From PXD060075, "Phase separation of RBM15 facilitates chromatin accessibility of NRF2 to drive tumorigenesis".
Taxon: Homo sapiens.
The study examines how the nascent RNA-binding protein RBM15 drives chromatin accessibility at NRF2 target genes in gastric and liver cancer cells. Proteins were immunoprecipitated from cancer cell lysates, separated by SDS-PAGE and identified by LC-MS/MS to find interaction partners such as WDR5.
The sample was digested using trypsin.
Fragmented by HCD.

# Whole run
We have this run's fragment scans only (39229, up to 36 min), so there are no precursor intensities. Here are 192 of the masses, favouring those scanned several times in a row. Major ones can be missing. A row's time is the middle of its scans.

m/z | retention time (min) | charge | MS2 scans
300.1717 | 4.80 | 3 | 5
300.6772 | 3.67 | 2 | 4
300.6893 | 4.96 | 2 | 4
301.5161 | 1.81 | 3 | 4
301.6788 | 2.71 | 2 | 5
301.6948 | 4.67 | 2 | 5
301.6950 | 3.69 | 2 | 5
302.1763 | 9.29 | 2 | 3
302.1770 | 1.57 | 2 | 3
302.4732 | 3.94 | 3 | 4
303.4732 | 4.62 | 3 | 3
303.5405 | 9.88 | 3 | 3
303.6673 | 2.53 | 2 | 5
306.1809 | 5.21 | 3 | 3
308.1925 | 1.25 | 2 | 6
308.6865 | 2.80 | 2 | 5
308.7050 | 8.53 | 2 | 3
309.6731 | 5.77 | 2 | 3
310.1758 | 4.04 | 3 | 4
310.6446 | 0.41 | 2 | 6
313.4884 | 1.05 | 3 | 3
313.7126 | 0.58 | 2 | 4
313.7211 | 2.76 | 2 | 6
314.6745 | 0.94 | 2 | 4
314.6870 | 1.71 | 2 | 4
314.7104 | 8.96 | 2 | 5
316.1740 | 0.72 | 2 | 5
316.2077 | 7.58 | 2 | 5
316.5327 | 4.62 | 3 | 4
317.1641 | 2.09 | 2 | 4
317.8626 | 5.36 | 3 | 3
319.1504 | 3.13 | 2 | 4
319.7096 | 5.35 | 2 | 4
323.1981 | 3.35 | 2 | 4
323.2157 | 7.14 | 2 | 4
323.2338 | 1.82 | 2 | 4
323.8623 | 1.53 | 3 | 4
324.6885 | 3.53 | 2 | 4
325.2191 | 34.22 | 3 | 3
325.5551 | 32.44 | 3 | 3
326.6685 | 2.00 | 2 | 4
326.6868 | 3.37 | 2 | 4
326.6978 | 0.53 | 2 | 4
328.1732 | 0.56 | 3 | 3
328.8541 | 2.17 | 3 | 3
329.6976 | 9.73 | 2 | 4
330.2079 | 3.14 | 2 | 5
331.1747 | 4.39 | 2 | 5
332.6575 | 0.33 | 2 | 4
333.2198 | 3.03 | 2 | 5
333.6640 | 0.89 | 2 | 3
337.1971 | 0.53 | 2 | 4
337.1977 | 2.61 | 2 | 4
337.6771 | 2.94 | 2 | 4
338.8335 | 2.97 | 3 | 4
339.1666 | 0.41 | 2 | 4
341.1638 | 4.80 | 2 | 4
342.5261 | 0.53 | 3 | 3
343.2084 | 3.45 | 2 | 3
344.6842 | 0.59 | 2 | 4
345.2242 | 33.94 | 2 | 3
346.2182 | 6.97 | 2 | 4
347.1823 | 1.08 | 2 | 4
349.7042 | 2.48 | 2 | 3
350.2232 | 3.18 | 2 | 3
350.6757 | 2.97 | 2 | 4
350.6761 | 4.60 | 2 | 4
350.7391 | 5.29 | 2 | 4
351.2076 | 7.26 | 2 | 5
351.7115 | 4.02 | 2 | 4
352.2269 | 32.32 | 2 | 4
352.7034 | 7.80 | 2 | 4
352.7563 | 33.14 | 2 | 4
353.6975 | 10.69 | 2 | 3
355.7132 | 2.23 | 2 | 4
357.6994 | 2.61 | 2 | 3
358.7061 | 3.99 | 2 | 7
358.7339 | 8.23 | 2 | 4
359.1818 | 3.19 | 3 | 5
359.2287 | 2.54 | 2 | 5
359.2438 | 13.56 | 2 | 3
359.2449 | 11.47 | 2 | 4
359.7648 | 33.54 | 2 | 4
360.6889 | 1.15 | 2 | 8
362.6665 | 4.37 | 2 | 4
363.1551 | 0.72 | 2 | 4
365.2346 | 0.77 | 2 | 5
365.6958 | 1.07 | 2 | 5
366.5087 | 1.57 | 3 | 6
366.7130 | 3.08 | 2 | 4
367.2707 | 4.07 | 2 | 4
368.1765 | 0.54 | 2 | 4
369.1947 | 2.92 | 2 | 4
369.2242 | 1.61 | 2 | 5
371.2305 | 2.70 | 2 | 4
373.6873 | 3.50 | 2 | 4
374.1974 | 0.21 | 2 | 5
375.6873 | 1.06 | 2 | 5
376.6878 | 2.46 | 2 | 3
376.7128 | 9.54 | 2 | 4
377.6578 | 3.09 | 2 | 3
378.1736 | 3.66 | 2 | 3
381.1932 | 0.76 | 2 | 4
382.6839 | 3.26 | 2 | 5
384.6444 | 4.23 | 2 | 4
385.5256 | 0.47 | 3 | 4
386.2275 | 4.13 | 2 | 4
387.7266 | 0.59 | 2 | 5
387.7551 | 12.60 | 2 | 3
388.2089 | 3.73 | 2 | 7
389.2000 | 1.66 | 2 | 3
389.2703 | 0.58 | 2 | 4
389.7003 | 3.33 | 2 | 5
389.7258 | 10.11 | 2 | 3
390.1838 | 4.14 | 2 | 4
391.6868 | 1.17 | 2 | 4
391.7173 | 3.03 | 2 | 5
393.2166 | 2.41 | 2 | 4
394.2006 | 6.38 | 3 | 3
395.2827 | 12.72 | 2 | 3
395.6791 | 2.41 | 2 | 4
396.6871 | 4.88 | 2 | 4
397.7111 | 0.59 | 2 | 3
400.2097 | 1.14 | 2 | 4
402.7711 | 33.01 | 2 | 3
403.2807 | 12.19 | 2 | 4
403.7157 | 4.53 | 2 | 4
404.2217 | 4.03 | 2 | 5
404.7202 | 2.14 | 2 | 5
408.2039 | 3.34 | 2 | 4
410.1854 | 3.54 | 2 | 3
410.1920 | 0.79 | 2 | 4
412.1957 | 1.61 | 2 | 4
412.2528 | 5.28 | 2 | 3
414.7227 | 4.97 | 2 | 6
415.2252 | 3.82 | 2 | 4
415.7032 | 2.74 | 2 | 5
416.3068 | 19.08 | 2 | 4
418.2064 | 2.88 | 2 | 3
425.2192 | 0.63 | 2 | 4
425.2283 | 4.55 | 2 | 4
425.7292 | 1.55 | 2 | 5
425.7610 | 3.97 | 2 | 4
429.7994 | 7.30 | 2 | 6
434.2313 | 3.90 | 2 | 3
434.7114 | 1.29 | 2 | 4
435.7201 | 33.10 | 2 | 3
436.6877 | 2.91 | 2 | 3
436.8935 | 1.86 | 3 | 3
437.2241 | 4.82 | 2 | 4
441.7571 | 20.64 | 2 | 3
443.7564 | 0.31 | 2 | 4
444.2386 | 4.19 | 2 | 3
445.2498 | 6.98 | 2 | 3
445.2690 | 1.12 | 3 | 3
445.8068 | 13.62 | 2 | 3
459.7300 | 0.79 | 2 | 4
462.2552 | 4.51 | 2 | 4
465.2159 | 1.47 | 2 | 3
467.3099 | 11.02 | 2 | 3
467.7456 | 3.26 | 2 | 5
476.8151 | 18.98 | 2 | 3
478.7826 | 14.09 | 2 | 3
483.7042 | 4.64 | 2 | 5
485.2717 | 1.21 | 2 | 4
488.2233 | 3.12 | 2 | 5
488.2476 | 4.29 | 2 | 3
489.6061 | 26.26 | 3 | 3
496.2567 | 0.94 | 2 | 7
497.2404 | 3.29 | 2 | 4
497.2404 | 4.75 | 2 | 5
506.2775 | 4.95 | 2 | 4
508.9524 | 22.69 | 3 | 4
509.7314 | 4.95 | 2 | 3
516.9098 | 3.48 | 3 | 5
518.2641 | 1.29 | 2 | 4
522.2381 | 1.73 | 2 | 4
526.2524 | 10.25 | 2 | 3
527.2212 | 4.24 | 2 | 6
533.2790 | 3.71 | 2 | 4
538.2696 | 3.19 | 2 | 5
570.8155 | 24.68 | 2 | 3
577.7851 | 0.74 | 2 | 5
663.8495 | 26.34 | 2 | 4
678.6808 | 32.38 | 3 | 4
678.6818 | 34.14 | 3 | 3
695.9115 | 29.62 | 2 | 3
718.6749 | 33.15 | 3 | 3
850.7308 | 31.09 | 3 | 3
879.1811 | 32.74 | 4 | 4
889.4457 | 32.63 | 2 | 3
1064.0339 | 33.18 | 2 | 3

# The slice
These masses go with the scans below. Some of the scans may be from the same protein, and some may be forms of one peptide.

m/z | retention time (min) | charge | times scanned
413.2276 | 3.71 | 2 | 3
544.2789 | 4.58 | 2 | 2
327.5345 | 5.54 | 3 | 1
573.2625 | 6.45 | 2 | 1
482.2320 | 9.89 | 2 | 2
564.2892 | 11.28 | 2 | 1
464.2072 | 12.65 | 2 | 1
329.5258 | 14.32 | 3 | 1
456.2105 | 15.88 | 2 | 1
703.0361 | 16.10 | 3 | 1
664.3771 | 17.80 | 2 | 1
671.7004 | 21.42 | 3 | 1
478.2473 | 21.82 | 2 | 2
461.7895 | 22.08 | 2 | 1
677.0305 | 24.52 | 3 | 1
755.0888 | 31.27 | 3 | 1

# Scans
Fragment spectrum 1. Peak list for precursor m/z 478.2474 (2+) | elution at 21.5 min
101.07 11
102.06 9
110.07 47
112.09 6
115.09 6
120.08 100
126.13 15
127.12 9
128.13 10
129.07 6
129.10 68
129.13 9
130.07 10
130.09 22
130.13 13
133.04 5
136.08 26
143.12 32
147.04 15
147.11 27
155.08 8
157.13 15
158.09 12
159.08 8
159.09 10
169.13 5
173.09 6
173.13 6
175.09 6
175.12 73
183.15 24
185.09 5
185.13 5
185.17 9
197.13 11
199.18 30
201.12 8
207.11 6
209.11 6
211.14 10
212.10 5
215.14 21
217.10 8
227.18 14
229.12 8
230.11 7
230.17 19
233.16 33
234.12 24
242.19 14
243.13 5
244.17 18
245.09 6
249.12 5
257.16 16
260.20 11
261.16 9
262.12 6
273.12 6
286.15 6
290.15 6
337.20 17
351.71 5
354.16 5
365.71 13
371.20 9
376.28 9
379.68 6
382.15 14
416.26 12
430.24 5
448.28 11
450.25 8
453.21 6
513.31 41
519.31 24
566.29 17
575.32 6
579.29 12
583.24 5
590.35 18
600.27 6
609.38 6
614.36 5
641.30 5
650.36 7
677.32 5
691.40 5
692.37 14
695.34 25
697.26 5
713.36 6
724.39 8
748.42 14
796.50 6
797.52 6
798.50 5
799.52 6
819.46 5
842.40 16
Ion assignments: 175.12 [y1 +R], 290.15 [y2 +D], 566.29 [y4 +YI], 695.34 [y5 +E], 842.40 [y6 +F], 261.16 [b2 +IF], 158.09 [y1-NH3], 273.12 [y2-NH3], 677.32 [y5-H2O], 233.16 [a2], 102.06 [Imm-E], 112.09 [Imm-R-NH3], 120.08 [Imm-F], 136.08 [Imm-Y]
Sequence: IFEYIDR (95%)

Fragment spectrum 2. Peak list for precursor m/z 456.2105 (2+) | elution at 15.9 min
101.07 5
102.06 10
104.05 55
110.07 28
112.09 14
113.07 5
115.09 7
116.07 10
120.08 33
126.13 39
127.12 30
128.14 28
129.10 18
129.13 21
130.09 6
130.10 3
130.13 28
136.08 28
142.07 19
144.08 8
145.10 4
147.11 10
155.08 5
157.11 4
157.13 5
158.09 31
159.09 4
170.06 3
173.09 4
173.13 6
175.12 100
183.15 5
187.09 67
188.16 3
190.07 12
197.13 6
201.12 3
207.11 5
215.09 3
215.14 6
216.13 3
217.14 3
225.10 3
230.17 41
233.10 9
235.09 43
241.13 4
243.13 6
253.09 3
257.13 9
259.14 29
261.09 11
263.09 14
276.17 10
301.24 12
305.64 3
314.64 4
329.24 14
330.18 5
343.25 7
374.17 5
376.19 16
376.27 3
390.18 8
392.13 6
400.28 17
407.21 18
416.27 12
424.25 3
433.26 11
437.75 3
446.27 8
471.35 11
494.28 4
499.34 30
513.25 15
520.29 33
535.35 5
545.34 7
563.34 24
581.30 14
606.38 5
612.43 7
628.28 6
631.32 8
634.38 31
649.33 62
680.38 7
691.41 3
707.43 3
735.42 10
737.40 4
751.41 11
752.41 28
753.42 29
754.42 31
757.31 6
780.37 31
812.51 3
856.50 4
Ion assignments: 175.12 [y1 +R], 276.17 [y2 +T], 407.21 [y3 +M], 520.29 [y4 +I], 649.33 [y5 +E], 780.37 [y6 +M], 263.09 [b2 +MM], 392.13 [b3 +E], 157.11 [y1-H2O], 158.09 [y1-NH3], 259.14 [y2-NH3], 390.18 [y3-NH3], 631.32 [y5-H2O], 235.09 [a2], 374.17 [int MEI], 102.06 [Imm-E], 104.05 [Imm-M], 112.09 [Imm-R-NH3]
Sequence: MMEIMTR (99%)

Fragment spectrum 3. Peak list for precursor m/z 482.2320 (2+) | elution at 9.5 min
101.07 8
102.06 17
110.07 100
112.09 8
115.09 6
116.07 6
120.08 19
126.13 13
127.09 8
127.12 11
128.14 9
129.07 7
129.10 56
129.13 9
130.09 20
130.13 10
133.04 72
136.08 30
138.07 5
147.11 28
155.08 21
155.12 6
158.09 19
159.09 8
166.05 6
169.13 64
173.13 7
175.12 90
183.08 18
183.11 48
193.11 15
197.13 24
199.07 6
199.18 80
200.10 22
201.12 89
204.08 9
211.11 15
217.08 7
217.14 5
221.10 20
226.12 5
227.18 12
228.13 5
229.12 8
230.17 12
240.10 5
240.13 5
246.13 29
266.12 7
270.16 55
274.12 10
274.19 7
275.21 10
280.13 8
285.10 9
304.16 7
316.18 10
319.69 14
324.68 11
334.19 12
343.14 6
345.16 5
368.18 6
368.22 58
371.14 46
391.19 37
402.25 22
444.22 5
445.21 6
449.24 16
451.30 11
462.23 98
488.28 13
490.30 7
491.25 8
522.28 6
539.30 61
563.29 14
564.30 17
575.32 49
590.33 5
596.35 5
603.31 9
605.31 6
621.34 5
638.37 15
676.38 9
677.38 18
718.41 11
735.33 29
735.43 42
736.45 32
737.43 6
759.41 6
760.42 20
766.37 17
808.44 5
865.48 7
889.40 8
Ion assignments: 175.12 [y1 +R], 304.16 [y2 +E], 391.19 [y3 +S], 462.23 [y4 +A], 575.32 [y5 +L], 368.18 [y6++ +C(cam)], 229.12 [b2 +EV], 158.09 [y1-NH3], 444.22 [y4-H2O], 445.21 [y4-NH3], 211.11 [b2-H2O], 371.14 [b3-H2O], 102.06 [a1], 201.12 [a2], 345.16 [int C(cam)LA], 112.09 [Imm-R-NH3], 133.04 [Imm-C(cam)]
Sequence: EVC(cam)LASER (99%)

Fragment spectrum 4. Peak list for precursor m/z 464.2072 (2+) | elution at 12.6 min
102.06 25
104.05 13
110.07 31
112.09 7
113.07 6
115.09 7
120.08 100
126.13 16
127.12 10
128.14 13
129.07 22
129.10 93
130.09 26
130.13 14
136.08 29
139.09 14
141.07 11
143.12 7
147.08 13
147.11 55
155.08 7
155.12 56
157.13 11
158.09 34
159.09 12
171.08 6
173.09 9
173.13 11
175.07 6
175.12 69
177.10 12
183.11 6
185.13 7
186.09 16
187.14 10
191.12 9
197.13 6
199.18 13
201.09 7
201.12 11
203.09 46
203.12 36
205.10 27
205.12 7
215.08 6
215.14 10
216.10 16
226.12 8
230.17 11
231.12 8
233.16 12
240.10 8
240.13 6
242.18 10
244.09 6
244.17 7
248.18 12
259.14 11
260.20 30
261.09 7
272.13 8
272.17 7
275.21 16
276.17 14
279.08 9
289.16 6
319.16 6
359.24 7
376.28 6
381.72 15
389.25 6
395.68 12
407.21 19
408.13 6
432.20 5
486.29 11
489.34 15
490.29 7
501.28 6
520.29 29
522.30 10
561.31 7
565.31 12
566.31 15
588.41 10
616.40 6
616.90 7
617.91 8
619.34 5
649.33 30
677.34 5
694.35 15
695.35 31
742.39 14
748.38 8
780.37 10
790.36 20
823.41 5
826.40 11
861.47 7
Against scan 2, this peptide measures about 15.99 Da heavier. Shared peaks include that scan's y1, y2, y3, y4, y5 and y6. Moved by the same mass: that scan's b2 to 279.08, b3 to 408.13.
Ion assignments: 175.12 [y1 +R], 276.17 [y2 +T], 407.21 [y3 +M], 520.29 [y4 +I], 649.33 [y5 +E], 780.37 [y6 +M], 279.08 [b2 +M(ox)M], 408.13 [b3 +E], 158.09 [y1-NH3], 259.14 [y2-NH3], 215.08 [b2-CH4SO], 102.06 [Imm-E], 104.05 [Imm-M], 112.09 [Imm-R-NH3]
Sequence: M(ox)MEIMTR (95%)

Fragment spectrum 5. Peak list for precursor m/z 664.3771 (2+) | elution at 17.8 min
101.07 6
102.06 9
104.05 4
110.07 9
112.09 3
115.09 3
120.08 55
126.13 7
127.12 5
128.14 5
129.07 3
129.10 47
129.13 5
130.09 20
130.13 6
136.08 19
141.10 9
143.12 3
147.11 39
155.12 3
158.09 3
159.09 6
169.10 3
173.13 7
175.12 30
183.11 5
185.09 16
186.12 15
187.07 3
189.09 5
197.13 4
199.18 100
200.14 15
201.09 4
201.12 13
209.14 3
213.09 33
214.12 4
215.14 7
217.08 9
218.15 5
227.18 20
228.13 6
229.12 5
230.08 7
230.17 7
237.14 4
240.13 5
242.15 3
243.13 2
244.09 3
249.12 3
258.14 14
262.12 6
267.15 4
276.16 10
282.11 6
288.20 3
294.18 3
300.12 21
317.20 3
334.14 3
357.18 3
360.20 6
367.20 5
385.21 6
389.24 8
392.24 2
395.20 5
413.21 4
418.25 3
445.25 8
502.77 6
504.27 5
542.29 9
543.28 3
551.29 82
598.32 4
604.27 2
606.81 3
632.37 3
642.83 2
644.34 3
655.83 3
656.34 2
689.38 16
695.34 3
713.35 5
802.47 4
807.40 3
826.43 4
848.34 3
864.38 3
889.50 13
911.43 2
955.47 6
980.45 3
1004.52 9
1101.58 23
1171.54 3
Ion assignments: 147.11 [y1 +K], 276.16 [y2 +E], 389.24 [y3 +I], 504.27 [y4 +D], 689.38 [y6 +GK], 802.47 [y7 +I], 889.50 [y8 +S], 445.25 [y8++], 1004.52 [y9 +D], 502.77 [y9++], 1101.58 [y10 +P], 551.29 [y10++], 227.18 [b2 +LI], 129.10 [y1-H2O], 130.09 [y1-NH3], 258.14 [y2-H2O], 542.29 [y10-H2O++], 199.18 [a2], 173.13 [int SI-CO], 183.11 [int SI-H2O], 185.09 [int PD-CO], 186.12 [int GK], 201.12 [int SI], 213.09 [int PD], 215.14 [int IE-CO], 229.12 [int DI], 243.13 [int IE], 282.11 [int PDS-H2O], 300.12 [int PDS], 413.21 [int IPDS], 598.32 [int PDSIGK], 102.06 [Imm-E]
Sequence: LIPDSIGKDIEK (99%)

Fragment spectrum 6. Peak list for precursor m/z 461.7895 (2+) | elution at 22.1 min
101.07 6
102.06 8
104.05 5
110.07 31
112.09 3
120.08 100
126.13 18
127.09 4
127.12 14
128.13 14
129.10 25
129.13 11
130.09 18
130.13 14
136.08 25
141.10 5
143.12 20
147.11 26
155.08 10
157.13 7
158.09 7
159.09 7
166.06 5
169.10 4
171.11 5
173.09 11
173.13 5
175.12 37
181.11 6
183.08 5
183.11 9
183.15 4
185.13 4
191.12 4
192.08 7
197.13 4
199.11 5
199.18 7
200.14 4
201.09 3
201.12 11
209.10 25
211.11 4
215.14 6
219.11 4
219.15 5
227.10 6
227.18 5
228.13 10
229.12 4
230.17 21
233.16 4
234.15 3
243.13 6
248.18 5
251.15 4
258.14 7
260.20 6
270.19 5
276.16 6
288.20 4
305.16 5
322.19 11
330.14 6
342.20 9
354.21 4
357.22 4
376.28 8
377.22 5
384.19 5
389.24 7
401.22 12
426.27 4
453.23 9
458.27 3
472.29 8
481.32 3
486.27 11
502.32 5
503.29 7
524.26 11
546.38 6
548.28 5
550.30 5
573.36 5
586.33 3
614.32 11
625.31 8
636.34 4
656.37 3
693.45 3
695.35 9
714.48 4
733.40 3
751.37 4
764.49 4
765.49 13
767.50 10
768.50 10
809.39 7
Ion assignments: 147.11 [y1 +K], 260.20 [y2 +I], 502.32 [y4 +EI], 714.48 [y6 +LV], 209.10 [b2 +HA], 322.19 [b3 +L], 550.30 [b5 +VE], 129.10 [y1-H2O], 130.09 [y1-NH3], 767.50 [y7-H2O], 181.11 [a2], 102.06 [Imm-E], 110.07 [Imm-H], 768.50 [y7-H2O M+1]
Sequence: HALVEIIK (98%)

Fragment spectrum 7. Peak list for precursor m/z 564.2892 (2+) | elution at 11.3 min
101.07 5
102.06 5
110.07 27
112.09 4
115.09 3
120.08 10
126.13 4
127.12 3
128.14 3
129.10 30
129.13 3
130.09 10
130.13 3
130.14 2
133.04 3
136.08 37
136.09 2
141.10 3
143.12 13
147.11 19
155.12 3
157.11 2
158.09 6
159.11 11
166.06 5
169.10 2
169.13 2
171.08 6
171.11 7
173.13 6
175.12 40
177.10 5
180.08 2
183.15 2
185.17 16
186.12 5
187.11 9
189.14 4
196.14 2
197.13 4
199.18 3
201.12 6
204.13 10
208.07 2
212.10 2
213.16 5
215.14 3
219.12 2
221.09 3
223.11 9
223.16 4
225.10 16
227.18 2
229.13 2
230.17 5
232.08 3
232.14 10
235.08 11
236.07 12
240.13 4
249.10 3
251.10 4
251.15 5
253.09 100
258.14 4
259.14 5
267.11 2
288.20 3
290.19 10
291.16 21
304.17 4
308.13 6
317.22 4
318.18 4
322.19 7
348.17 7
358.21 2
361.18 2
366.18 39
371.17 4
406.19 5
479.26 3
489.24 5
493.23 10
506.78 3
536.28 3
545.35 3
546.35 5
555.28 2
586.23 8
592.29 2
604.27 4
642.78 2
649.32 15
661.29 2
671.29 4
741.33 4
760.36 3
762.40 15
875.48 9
Ion assignments: 147.11 [y1 +K], 204.13 [y2 +G], 291.16 [y3 +S], 406.19 [y4 +D], 493.23 [y5 +S], 592.29 [y6 +V], 649.32 [y7 +G], 762.40 [y8 +L], 875.48 [y9 +L], 506.78 [y10++ +H], 253.09 [b2 +DH], 366.18 [b3 +L], 479.26 [b4 +L], 536.28 [b5 +G], 318.18 [b6++ +V], 129.10 [y1-H2O], 130.09 [y1-NH3], 186.12 [y2-H2O], 187.11 [y2-NH3], 235.08 [b2-H2O], 348.17 [b3-H2O], 225.10 [a2], 555.28 [parent-H2O++], 143.12 [int LG-CO], 171.11 [int LG], 199.18 [int LL-CO], 223.16 [int HL-CO], 227.18 [int LL], 251.15 [int HL], 110.07 [Imm-H]
Sequence: DHLLGVSDSGK (99%)
Probable co-eluting peptide: VSYGIGDEEHDQEGR, charge 3, m/z 564.25; its peaks: 175.12 [y1], 232.14 [y2], 361.18 [y3], 489.24 [y4], 604.27 [y5], 741.33 [y6]

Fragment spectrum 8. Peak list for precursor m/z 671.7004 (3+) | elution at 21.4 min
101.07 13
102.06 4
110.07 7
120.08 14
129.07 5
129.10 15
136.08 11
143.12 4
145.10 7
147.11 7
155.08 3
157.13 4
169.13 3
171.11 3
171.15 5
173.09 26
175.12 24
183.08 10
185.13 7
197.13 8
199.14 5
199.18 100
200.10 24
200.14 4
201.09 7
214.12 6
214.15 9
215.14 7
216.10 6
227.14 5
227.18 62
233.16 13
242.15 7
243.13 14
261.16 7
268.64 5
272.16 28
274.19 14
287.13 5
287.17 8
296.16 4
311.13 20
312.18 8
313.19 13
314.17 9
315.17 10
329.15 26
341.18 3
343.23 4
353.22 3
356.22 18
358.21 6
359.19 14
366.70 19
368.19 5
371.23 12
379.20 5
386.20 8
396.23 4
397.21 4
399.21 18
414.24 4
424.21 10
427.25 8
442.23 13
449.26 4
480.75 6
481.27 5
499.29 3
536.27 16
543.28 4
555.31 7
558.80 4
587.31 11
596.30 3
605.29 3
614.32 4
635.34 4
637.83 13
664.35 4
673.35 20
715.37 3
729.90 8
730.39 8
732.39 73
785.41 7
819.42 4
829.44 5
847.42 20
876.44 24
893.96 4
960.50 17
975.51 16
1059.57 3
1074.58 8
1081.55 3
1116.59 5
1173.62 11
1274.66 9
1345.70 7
Ion assignments: 175.12 [y1 +R], 312.18 [y2 +H], 399.21 [y3 +S], 536.27 [y4 +H], 268.64 [y4++], 635.34 [y5 +V], 732.39 [y6 +P], 366.70 [y6++], 847.42 [y7 +D], 424.21 [y7++], 960.50 [y8 +I], 480.75 [y8++], 1059.57 [y9 +V], 1116.59 [y10 +G], 558.80 [y10++], 1173.62 [y11 +G], 587.31 [y11++], 1274.66 [y12 +T], 637.83 [y12++], 1345.70 [y13 +A], 673.35 [y13++], 729.90 [y14++ +I], 829.44 [y16++ +AQ], 893.96 [y17++ +E], 227.18 [b2 +LL], 356.22 [b3 +E], 427.25 [b4 +A], 555.31 [b5 +Q], 715.37 [y6-NH3], 664.35 [y13-H2O++], 785.41 [y15-NH3++], 199.18 [a2], 145.10 [int AT-CO], 155.08 [int AT-H2O], 157.13 [int IA-CO], 169.13 [int PV-CO], 173.09 [int AT], 183.08 [int EA-H2O], 185.13 [int IA], 197.13 [int PV], 200.10 [int AQ], 201.09 [int EA], 214.12 [int GGV], 214.15 [int QI-CO], 215.14 [int LE-CO], 216.10 [int TGG], 242.15 [int QI], 243.13 [int LE], 287.13 [int ATGG], 296.16 [int LEA-H2O], 311.13 [int EAQ-H2O], 313.19 [int AQI], 314.17 [int LEA], 315.17 [int TGGV], 329.15 [int EAQ], 414.24 [int QIAT], 442.23 [int LEAQ], 101.07 [Imm-Q], 102.06 [Imm-E], 110.07 [Imm-H], 730.39 [y14++ M+1]
Sequence: LLEAQIATGGVIDPVHSHR (99%)

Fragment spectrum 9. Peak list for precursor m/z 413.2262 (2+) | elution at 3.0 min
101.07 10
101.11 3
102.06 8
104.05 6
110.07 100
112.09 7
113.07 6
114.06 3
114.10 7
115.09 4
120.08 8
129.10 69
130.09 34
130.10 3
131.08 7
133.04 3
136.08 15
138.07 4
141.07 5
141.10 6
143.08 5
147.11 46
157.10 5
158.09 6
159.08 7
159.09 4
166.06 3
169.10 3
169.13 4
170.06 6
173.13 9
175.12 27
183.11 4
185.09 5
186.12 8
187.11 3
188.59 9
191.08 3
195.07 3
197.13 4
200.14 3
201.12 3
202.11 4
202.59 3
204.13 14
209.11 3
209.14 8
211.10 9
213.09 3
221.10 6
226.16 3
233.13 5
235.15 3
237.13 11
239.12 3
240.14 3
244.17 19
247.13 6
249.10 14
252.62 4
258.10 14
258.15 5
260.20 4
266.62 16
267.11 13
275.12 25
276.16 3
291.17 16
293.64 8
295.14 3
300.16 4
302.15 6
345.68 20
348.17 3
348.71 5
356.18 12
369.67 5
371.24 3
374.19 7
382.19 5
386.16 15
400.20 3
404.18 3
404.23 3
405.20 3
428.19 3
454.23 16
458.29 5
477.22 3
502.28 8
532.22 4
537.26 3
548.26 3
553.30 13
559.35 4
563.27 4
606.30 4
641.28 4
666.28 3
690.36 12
Ion assignments: 147.11 [y1 +K], 260.20 [y2 +I], 559.35 [y5 +VEA], 348.71 [y6++ +H], 267.11 [b2 +EH], 129.10 [y1-H2O], 130.09 [y1-NH3], 249.10 [b2-H2O], 348.17 [b3-H2O], 102.06 [a1], 239.12 [a2], 300.16 [int VEA], 101.11 [Imm-K], 110.07 [Imm-H]
Sequence: EHVEAIK (90%)

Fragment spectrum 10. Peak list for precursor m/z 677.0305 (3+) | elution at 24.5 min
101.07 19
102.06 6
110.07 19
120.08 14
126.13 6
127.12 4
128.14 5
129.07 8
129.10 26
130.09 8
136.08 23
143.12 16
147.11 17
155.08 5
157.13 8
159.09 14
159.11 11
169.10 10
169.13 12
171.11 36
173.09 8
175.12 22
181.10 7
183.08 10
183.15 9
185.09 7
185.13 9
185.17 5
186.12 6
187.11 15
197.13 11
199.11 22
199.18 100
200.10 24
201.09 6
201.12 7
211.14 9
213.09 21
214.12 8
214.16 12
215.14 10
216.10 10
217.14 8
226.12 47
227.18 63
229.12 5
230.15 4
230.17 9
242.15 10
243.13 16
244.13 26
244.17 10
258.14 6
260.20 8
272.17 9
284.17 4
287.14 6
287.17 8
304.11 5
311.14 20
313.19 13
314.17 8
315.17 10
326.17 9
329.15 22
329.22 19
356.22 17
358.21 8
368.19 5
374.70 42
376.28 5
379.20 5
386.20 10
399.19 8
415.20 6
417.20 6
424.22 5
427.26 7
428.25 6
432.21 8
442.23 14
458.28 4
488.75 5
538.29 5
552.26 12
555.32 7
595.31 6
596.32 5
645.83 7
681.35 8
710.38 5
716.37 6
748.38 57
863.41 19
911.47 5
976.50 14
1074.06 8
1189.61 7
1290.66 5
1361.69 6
Compared with scan 8, the neutral mass is about 15.99 Da heavier. Shared peaks include scan 8's b2, b3, b4, b5 and y1. Shifted by that mass, divided by the ion's charge: scan 8's y3 to 415.20, y4 to 552.26, y6 to 748.38, y6++ to 374.70, y7 to 863.41.
Ion assignments: 175.12 [y1 +R], 415.20 [y3 +SH(ox)], 552.26 [y4 +H], 326.17 [y5++ +V], 748.38 [y6 +P], 374.70 [y6++], 863.41 [y7 +D], 432.21 [y7++], 976.50 [y8 +I], 488.75 [y8++], 538.29 [y9++ +V], 1189.61 [y11 +GG], 595.31 [y11++], 1290.66 [y12 +T], 645.83 [y12++], 1361.69 [y13 +A], 681.35 [y13++], 227.18 [b2 +LL], 356.22 [b3 +E], 427.26 [b4 +A], 555.32 [b5 +Q], 199.18 [a2], 214.12 [int GGV], 216.10 [int TGG], 287.14 [int ATGG], 311.14 [int EAQ-H2O], 313.19 [int AQI], 314.17 [int LEA], 329.15 [int EAQ], 442.23 [int LEAQ], 101.07 [Imm-Q], 102.06 [Imm-E], 110.07 [Imm-H]
Sequence: LLEAQIATGGVIDPVHSH(ox)R (65%) / LLEAQIATGGVIDPVH(ox)SHR (5%)

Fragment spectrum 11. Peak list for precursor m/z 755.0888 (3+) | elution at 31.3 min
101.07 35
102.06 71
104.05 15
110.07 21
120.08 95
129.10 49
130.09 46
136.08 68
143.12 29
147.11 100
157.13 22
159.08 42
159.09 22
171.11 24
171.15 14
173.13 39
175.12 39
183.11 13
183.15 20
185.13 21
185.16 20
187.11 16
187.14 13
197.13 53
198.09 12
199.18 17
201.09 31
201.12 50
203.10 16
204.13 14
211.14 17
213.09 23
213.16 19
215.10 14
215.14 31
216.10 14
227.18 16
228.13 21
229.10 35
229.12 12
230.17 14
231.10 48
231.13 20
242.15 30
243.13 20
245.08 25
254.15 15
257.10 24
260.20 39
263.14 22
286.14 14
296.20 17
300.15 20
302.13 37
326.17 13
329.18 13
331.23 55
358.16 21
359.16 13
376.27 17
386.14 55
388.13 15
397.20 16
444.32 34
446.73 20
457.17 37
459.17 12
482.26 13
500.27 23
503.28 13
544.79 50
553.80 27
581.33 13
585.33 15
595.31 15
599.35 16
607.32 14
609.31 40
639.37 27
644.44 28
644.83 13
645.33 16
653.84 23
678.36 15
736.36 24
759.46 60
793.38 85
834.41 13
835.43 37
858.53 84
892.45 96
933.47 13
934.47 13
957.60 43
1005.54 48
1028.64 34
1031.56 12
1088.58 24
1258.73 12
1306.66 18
Ion assignments: 147.11 [y1 +K], 260.20 [y2 +I], 331.23 [y3 +A], 444.32 [y4 +L], 644.44 [y6 +SI], 759.46 [y7 +D], 858.53 [y8 +V], 957.60 [y9 +V], 1028.64 [y10 +A], 1258.73 [y12 +TE], 607.32 [b5], 678.36 [b6 +A], 793.38 [b7 +D], 397.20 [b7++], 892.45 [b8 +V], 446.73 [b8++], 1005.54 [b9 +L], 503.28 [b9++], 553.80 [b10++ +T], 1306.66 [b12 +EA], 653.84 [b12++], 129.10 [y1-H2O], 130.09 [y1-NH3], 1088.58 [b10-H2O], 544.79 [b10-H2O++], 609.31 [b11-H2O++], 644.83 [b12-H2O++], 286.14 [int ADV], 300.15 [int LAD], 302.13 [int TEA], 102.06 [Imm-E], 110.07 [Imm-H], 645.33 [b12-H2O++ M+1]
Sequence: VH(cam)AELADVLTEAVVDSILAIK (60%) / VHAE(cam)LADVLTEAVVDSILAIK (10%)

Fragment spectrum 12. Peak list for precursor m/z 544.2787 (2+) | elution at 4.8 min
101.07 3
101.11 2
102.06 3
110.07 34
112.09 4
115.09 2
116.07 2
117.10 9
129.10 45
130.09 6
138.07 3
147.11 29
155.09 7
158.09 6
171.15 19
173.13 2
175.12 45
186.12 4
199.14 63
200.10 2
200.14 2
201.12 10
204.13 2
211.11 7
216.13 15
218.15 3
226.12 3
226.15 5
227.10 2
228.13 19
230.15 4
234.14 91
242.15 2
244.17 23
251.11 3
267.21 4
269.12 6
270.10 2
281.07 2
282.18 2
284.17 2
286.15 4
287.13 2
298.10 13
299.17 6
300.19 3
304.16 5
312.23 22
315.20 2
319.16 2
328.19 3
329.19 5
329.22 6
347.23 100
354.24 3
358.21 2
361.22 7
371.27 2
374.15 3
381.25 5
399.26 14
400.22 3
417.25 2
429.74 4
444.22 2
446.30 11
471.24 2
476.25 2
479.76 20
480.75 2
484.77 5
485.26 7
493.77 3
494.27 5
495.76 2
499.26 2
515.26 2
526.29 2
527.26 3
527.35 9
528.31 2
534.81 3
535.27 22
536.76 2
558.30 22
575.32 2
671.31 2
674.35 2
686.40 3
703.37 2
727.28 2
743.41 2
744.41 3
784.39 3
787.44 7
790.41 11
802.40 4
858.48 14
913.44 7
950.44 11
Ion assignments: 175.12 [y1 +R], 304.16 [y2 +E], 417.25 [y3 +L], 674.35 [y5 +EQ], 802.40 [y6 +Q], 479.76 [y7++ +R], 286.15 [b2 +ER], 671.31 [b5 +QEQ], 784.39 [b6 +L], 913.44 [b7 +E], 158.09 [y1-NH3], 287.13 [y2-NH3], 400.22 [y3-NH3], 471.24 [y7-NH3++], 269.12 [b2-NH3], 102.06 [a1], 535.27 [parent-H2O++], 101.07 [Imm-Q], 112.09 [Imm-R-NH3]
Sequence: ERQEQLER (75%)

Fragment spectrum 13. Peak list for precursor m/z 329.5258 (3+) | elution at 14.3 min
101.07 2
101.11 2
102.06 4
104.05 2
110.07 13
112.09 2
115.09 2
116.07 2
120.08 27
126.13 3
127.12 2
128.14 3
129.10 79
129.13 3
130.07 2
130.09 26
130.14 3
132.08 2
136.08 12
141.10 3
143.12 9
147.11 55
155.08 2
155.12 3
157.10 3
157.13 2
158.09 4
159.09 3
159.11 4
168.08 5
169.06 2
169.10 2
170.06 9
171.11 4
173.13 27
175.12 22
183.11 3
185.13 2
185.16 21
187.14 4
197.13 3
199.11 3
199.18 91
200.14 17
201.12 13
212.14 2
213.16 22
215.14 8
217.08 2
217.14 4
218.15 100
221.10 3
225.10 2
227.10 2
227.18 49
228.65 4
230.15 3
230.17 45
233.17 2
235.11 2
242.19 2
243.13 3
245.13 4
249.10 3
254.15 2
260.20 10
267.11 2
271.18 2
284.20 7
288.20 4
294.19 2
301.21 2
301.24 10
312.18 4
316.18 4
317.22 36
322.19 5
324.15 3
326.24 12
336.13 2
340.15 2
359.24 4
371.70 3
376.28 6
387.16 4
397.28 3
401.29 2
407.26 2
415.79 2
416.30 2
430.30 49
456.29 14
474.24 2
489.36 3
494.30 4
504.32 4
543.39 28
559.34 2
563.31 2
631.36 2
Ion assignments: 147.11 [y1 +K], 260.20 [y2 +I], 494.30 [y4 +SF], 631.36 [y5 +H], 316.18 [y5++], 227.18 [b2 +LL], 129.10 [y1-H2O], 130.09 [y1-NH3], 242.19 [y2-H2O], 371.70 [y6-H2O++], 199.18 [a2], 101.11 [Imm-K], 102.06 [Imm-E], 110.07 [Imm-H], 120.08 [Imm-F]
Sequence: LLEHSFIK (99%)

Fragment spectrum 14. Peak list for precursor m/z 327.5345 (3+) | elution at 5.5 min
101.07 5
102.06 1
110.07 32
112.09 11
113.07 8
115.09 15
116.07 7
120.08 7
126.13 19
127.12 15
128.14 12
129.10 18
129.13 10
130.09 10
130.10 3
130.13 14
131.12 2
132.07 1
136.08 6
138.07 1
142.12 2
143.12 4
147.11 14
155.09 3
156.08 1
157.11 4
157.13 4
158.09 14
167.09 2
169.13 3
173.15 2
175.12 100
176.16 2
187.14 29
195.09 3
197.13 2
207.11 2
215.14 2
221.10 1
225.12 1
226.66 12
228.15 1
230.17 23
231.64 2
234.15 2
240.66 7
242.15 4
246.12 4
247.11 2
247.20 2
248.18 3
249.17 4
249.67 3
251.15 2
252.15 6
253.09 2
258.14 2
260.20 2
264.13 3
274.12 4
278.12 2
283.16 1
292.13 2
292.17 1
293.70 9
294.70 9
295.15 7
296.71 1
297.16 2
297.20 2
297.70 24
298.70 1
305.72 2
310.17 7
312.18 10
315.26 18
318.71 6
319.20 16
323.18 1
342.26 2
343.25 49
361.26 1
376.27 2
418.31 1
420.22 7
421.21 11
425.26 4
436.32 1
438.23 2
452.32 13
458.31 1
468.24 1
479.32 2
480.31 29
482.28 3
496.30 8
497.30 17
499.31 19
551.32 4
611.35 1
Ion assignments: 147.11 [y1 +K], 260.20 [y2 +L], 611.35 [y5 +HDV], 129.10 [y1-H2O], 130.09 [y1-NH3], 342.26 [a3], 101.07 [Imm-Q], 110.07 [Imm-H]
Sequence: KLQHDVLK (90%)

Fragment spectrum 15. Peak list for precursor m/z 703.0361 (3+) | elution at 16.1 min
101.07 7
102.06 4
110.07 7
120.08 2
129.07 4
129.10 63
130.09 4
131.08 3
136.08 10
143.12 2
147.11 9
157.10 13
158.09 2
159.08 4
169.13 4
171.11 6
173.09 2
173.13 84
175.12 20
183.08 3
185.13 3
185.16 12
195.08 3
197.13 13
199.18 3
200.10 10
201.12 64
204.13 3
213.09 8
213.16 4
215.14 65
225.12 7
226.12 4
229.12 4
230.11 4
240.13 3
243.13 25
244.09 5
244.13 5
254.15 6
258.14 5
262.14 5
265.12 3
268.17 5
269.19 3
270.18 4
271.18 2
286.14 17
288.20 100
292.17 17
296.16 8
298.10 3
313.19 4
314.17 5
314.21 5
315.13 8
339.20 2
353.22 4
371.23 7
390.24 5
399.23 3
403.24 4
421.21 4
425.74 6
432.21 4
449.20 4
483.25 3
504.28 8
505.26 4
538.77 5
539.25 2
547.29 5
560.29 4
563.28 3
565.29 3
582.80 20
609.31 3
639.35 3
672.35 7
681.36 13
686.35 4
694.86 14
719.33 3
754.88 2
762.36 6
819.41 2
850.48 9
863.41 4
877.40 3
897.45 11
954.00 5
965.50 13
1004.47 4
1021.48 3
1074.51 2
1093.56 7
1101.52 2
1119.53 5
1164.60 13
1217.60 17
Ion assignments: 147.11 [y1 +K], 262.14 [y2 +D], 390.24 [y3 +K], 505.26 [y4 +D], 762.36 [y7 +GAE], 863.41 [y8 +T], 432.21 [y8++], 1021.48 [y10 +SA], 1217.60 [y12 +PV], 609.31 [y12++], 754.88 [y14++ +YK], 819.41 [y15++ +E], 897.45 [y17++ +GV], 954.00 [y18++ +I], 201.12 [b2 +SL], 314.21 [b3 +I], 371.23 [b4 +G], 129.10 [y1-H2O], 130.09 [y1-NH3], 244.13 [y2-H2O], 353.22 [b4-H2O], 173.13 [a2], 230.11 [int ATG], 240.13 [int VSA-H2O], 258.14 [int VSA], 270.18 [int IGV], 286.14 [int GVE], 399.23 [int IGVE], 421.21 [int EYK], 449.20 [int GVEY], 102.06 [Imm-E], 136.08 [Imm-Y]
Sequence: SLIGVEYKPVSATGAEDKDK (99%)

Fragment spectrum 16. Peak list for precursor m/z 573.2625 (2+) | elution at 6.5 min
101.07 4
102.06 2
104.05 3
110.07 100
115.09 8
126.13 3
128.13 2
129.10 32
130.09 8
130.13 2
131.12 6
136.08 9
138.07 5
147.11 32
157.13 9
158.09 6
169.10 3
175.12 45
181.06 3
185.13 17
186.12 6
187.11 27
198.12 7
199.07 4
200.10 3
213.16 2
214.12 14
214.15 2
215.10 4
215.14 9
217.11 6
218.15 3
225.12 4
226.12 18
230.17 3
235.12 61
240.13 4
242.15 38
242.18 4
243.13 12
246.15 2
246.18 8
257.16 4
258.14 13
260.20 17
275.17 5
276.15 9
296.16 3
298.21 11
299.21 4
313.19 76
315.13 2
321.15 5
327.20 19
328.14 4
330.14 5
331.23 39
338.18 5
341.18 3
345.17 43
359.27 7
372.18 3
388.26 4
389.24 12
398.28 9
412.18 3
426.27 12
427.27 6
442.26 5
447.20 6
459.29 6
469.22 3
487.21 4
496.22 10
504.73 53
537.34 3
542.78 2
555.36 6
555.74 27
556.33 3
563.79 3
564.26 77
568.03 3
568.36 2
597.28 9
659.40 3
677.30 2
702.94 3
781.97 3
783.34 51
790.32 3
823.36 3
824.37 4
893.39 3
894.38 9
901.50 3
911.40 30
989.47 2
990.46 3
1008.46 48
Ion assignments: 175.12 [y1 +R], 338.18 [y2 +Y], 469.22 [y3 +M], 597.28 [y4 +Q], 783.34 [y6 +GE], 911.40 [y7 +Q], 1008.46 [y8 +P], 504.73 [y8++], 235.12 [b2 +HP], 677.30 [b6], 158.09 [y1-NH3], 321.15 [y2-NH3], 893.39 [y7-H2O], 894.38 [y7-NH3], 447.20 [y7-H2O++], 990.46 [y8-H2O], 496.22 [y8-NH3++], 217.11 [b2-H2O], 345.17 [b3-H2O], 790.32 [b7-H2O], 564.26 [parent-H2O++], 198.12 [int PQ-CO], 226.12 [int PQ], 315.13 [int QGE], 412.18 [int PQGE], 101.07 [Imm-Q], 102.06 [Imm-E], 104.05 [Imm-M], 110.07 [Imm-H], 136.08 [Imm-Y]
Sequence: HPQGEQMYR (99%)

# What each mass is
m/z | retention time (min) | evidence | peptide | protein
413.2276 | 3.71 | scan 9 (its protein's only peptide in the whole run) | EHVEAIK | ZWINT (rests on one peptide)
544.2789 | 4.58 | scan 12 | ERQEQLER (uncertain) | ENAH, if the peptide is right
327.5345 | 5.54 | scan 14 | KLQHDVLK | MICU1
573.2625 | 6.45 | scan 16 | HPQGEQMYR | PLEC
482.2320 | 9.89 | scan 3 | EVC(cam)LASER | MSH6
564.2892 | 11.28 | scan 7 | DHLLGVSDSGK | GDA
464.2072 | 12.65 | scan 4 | M(ox)MEIMTR | RPS3A
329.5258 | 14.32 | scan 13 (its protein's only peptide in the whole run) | LLEHSFIK | MAP2K7 (rests on one peptide)
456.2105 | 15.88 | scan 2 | MMEIMTR | RPS3A
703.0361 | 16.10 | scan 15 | SLIGVEYKPVSATGAEDKDK | EPRS1
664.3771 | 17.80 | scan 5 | LIPDSIGKDIEK | RPS3A
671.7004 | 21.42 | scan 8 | LLEAQIATGGVIDPVHSHR | PLEC (or a close relative)
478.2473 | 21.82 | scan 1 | IFEYIDR | XRN2 (or a close relative)
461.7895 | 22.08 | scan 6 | HALVEIIK | RAD50
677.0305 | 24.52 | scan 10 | LLEAQIATGGVIDPVHSH(ox)R (uncertain) | PLEC (or a close relative), if the peptide is right
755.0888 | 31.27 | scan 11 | VH(cam)AELADVLTEAVVDSILAIK (uncertain) | CCT6A, if the peptide is right

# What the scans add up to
- Scans 2, 4 and 5: 2 peptides of Small ribosomal subunit protein eS1 (RPS3A, P61247). These scans cover residues 168-174 and 188-199 of its 264 residues.
- Scans 8 and 16: 2 peptides of Plectin (PLEC, Q15149). These scans cover residues 601-609 and 2942-2960 of its 4684 residues. 1 of the peptides could also come from a close relative. Scan 10 may belong here too.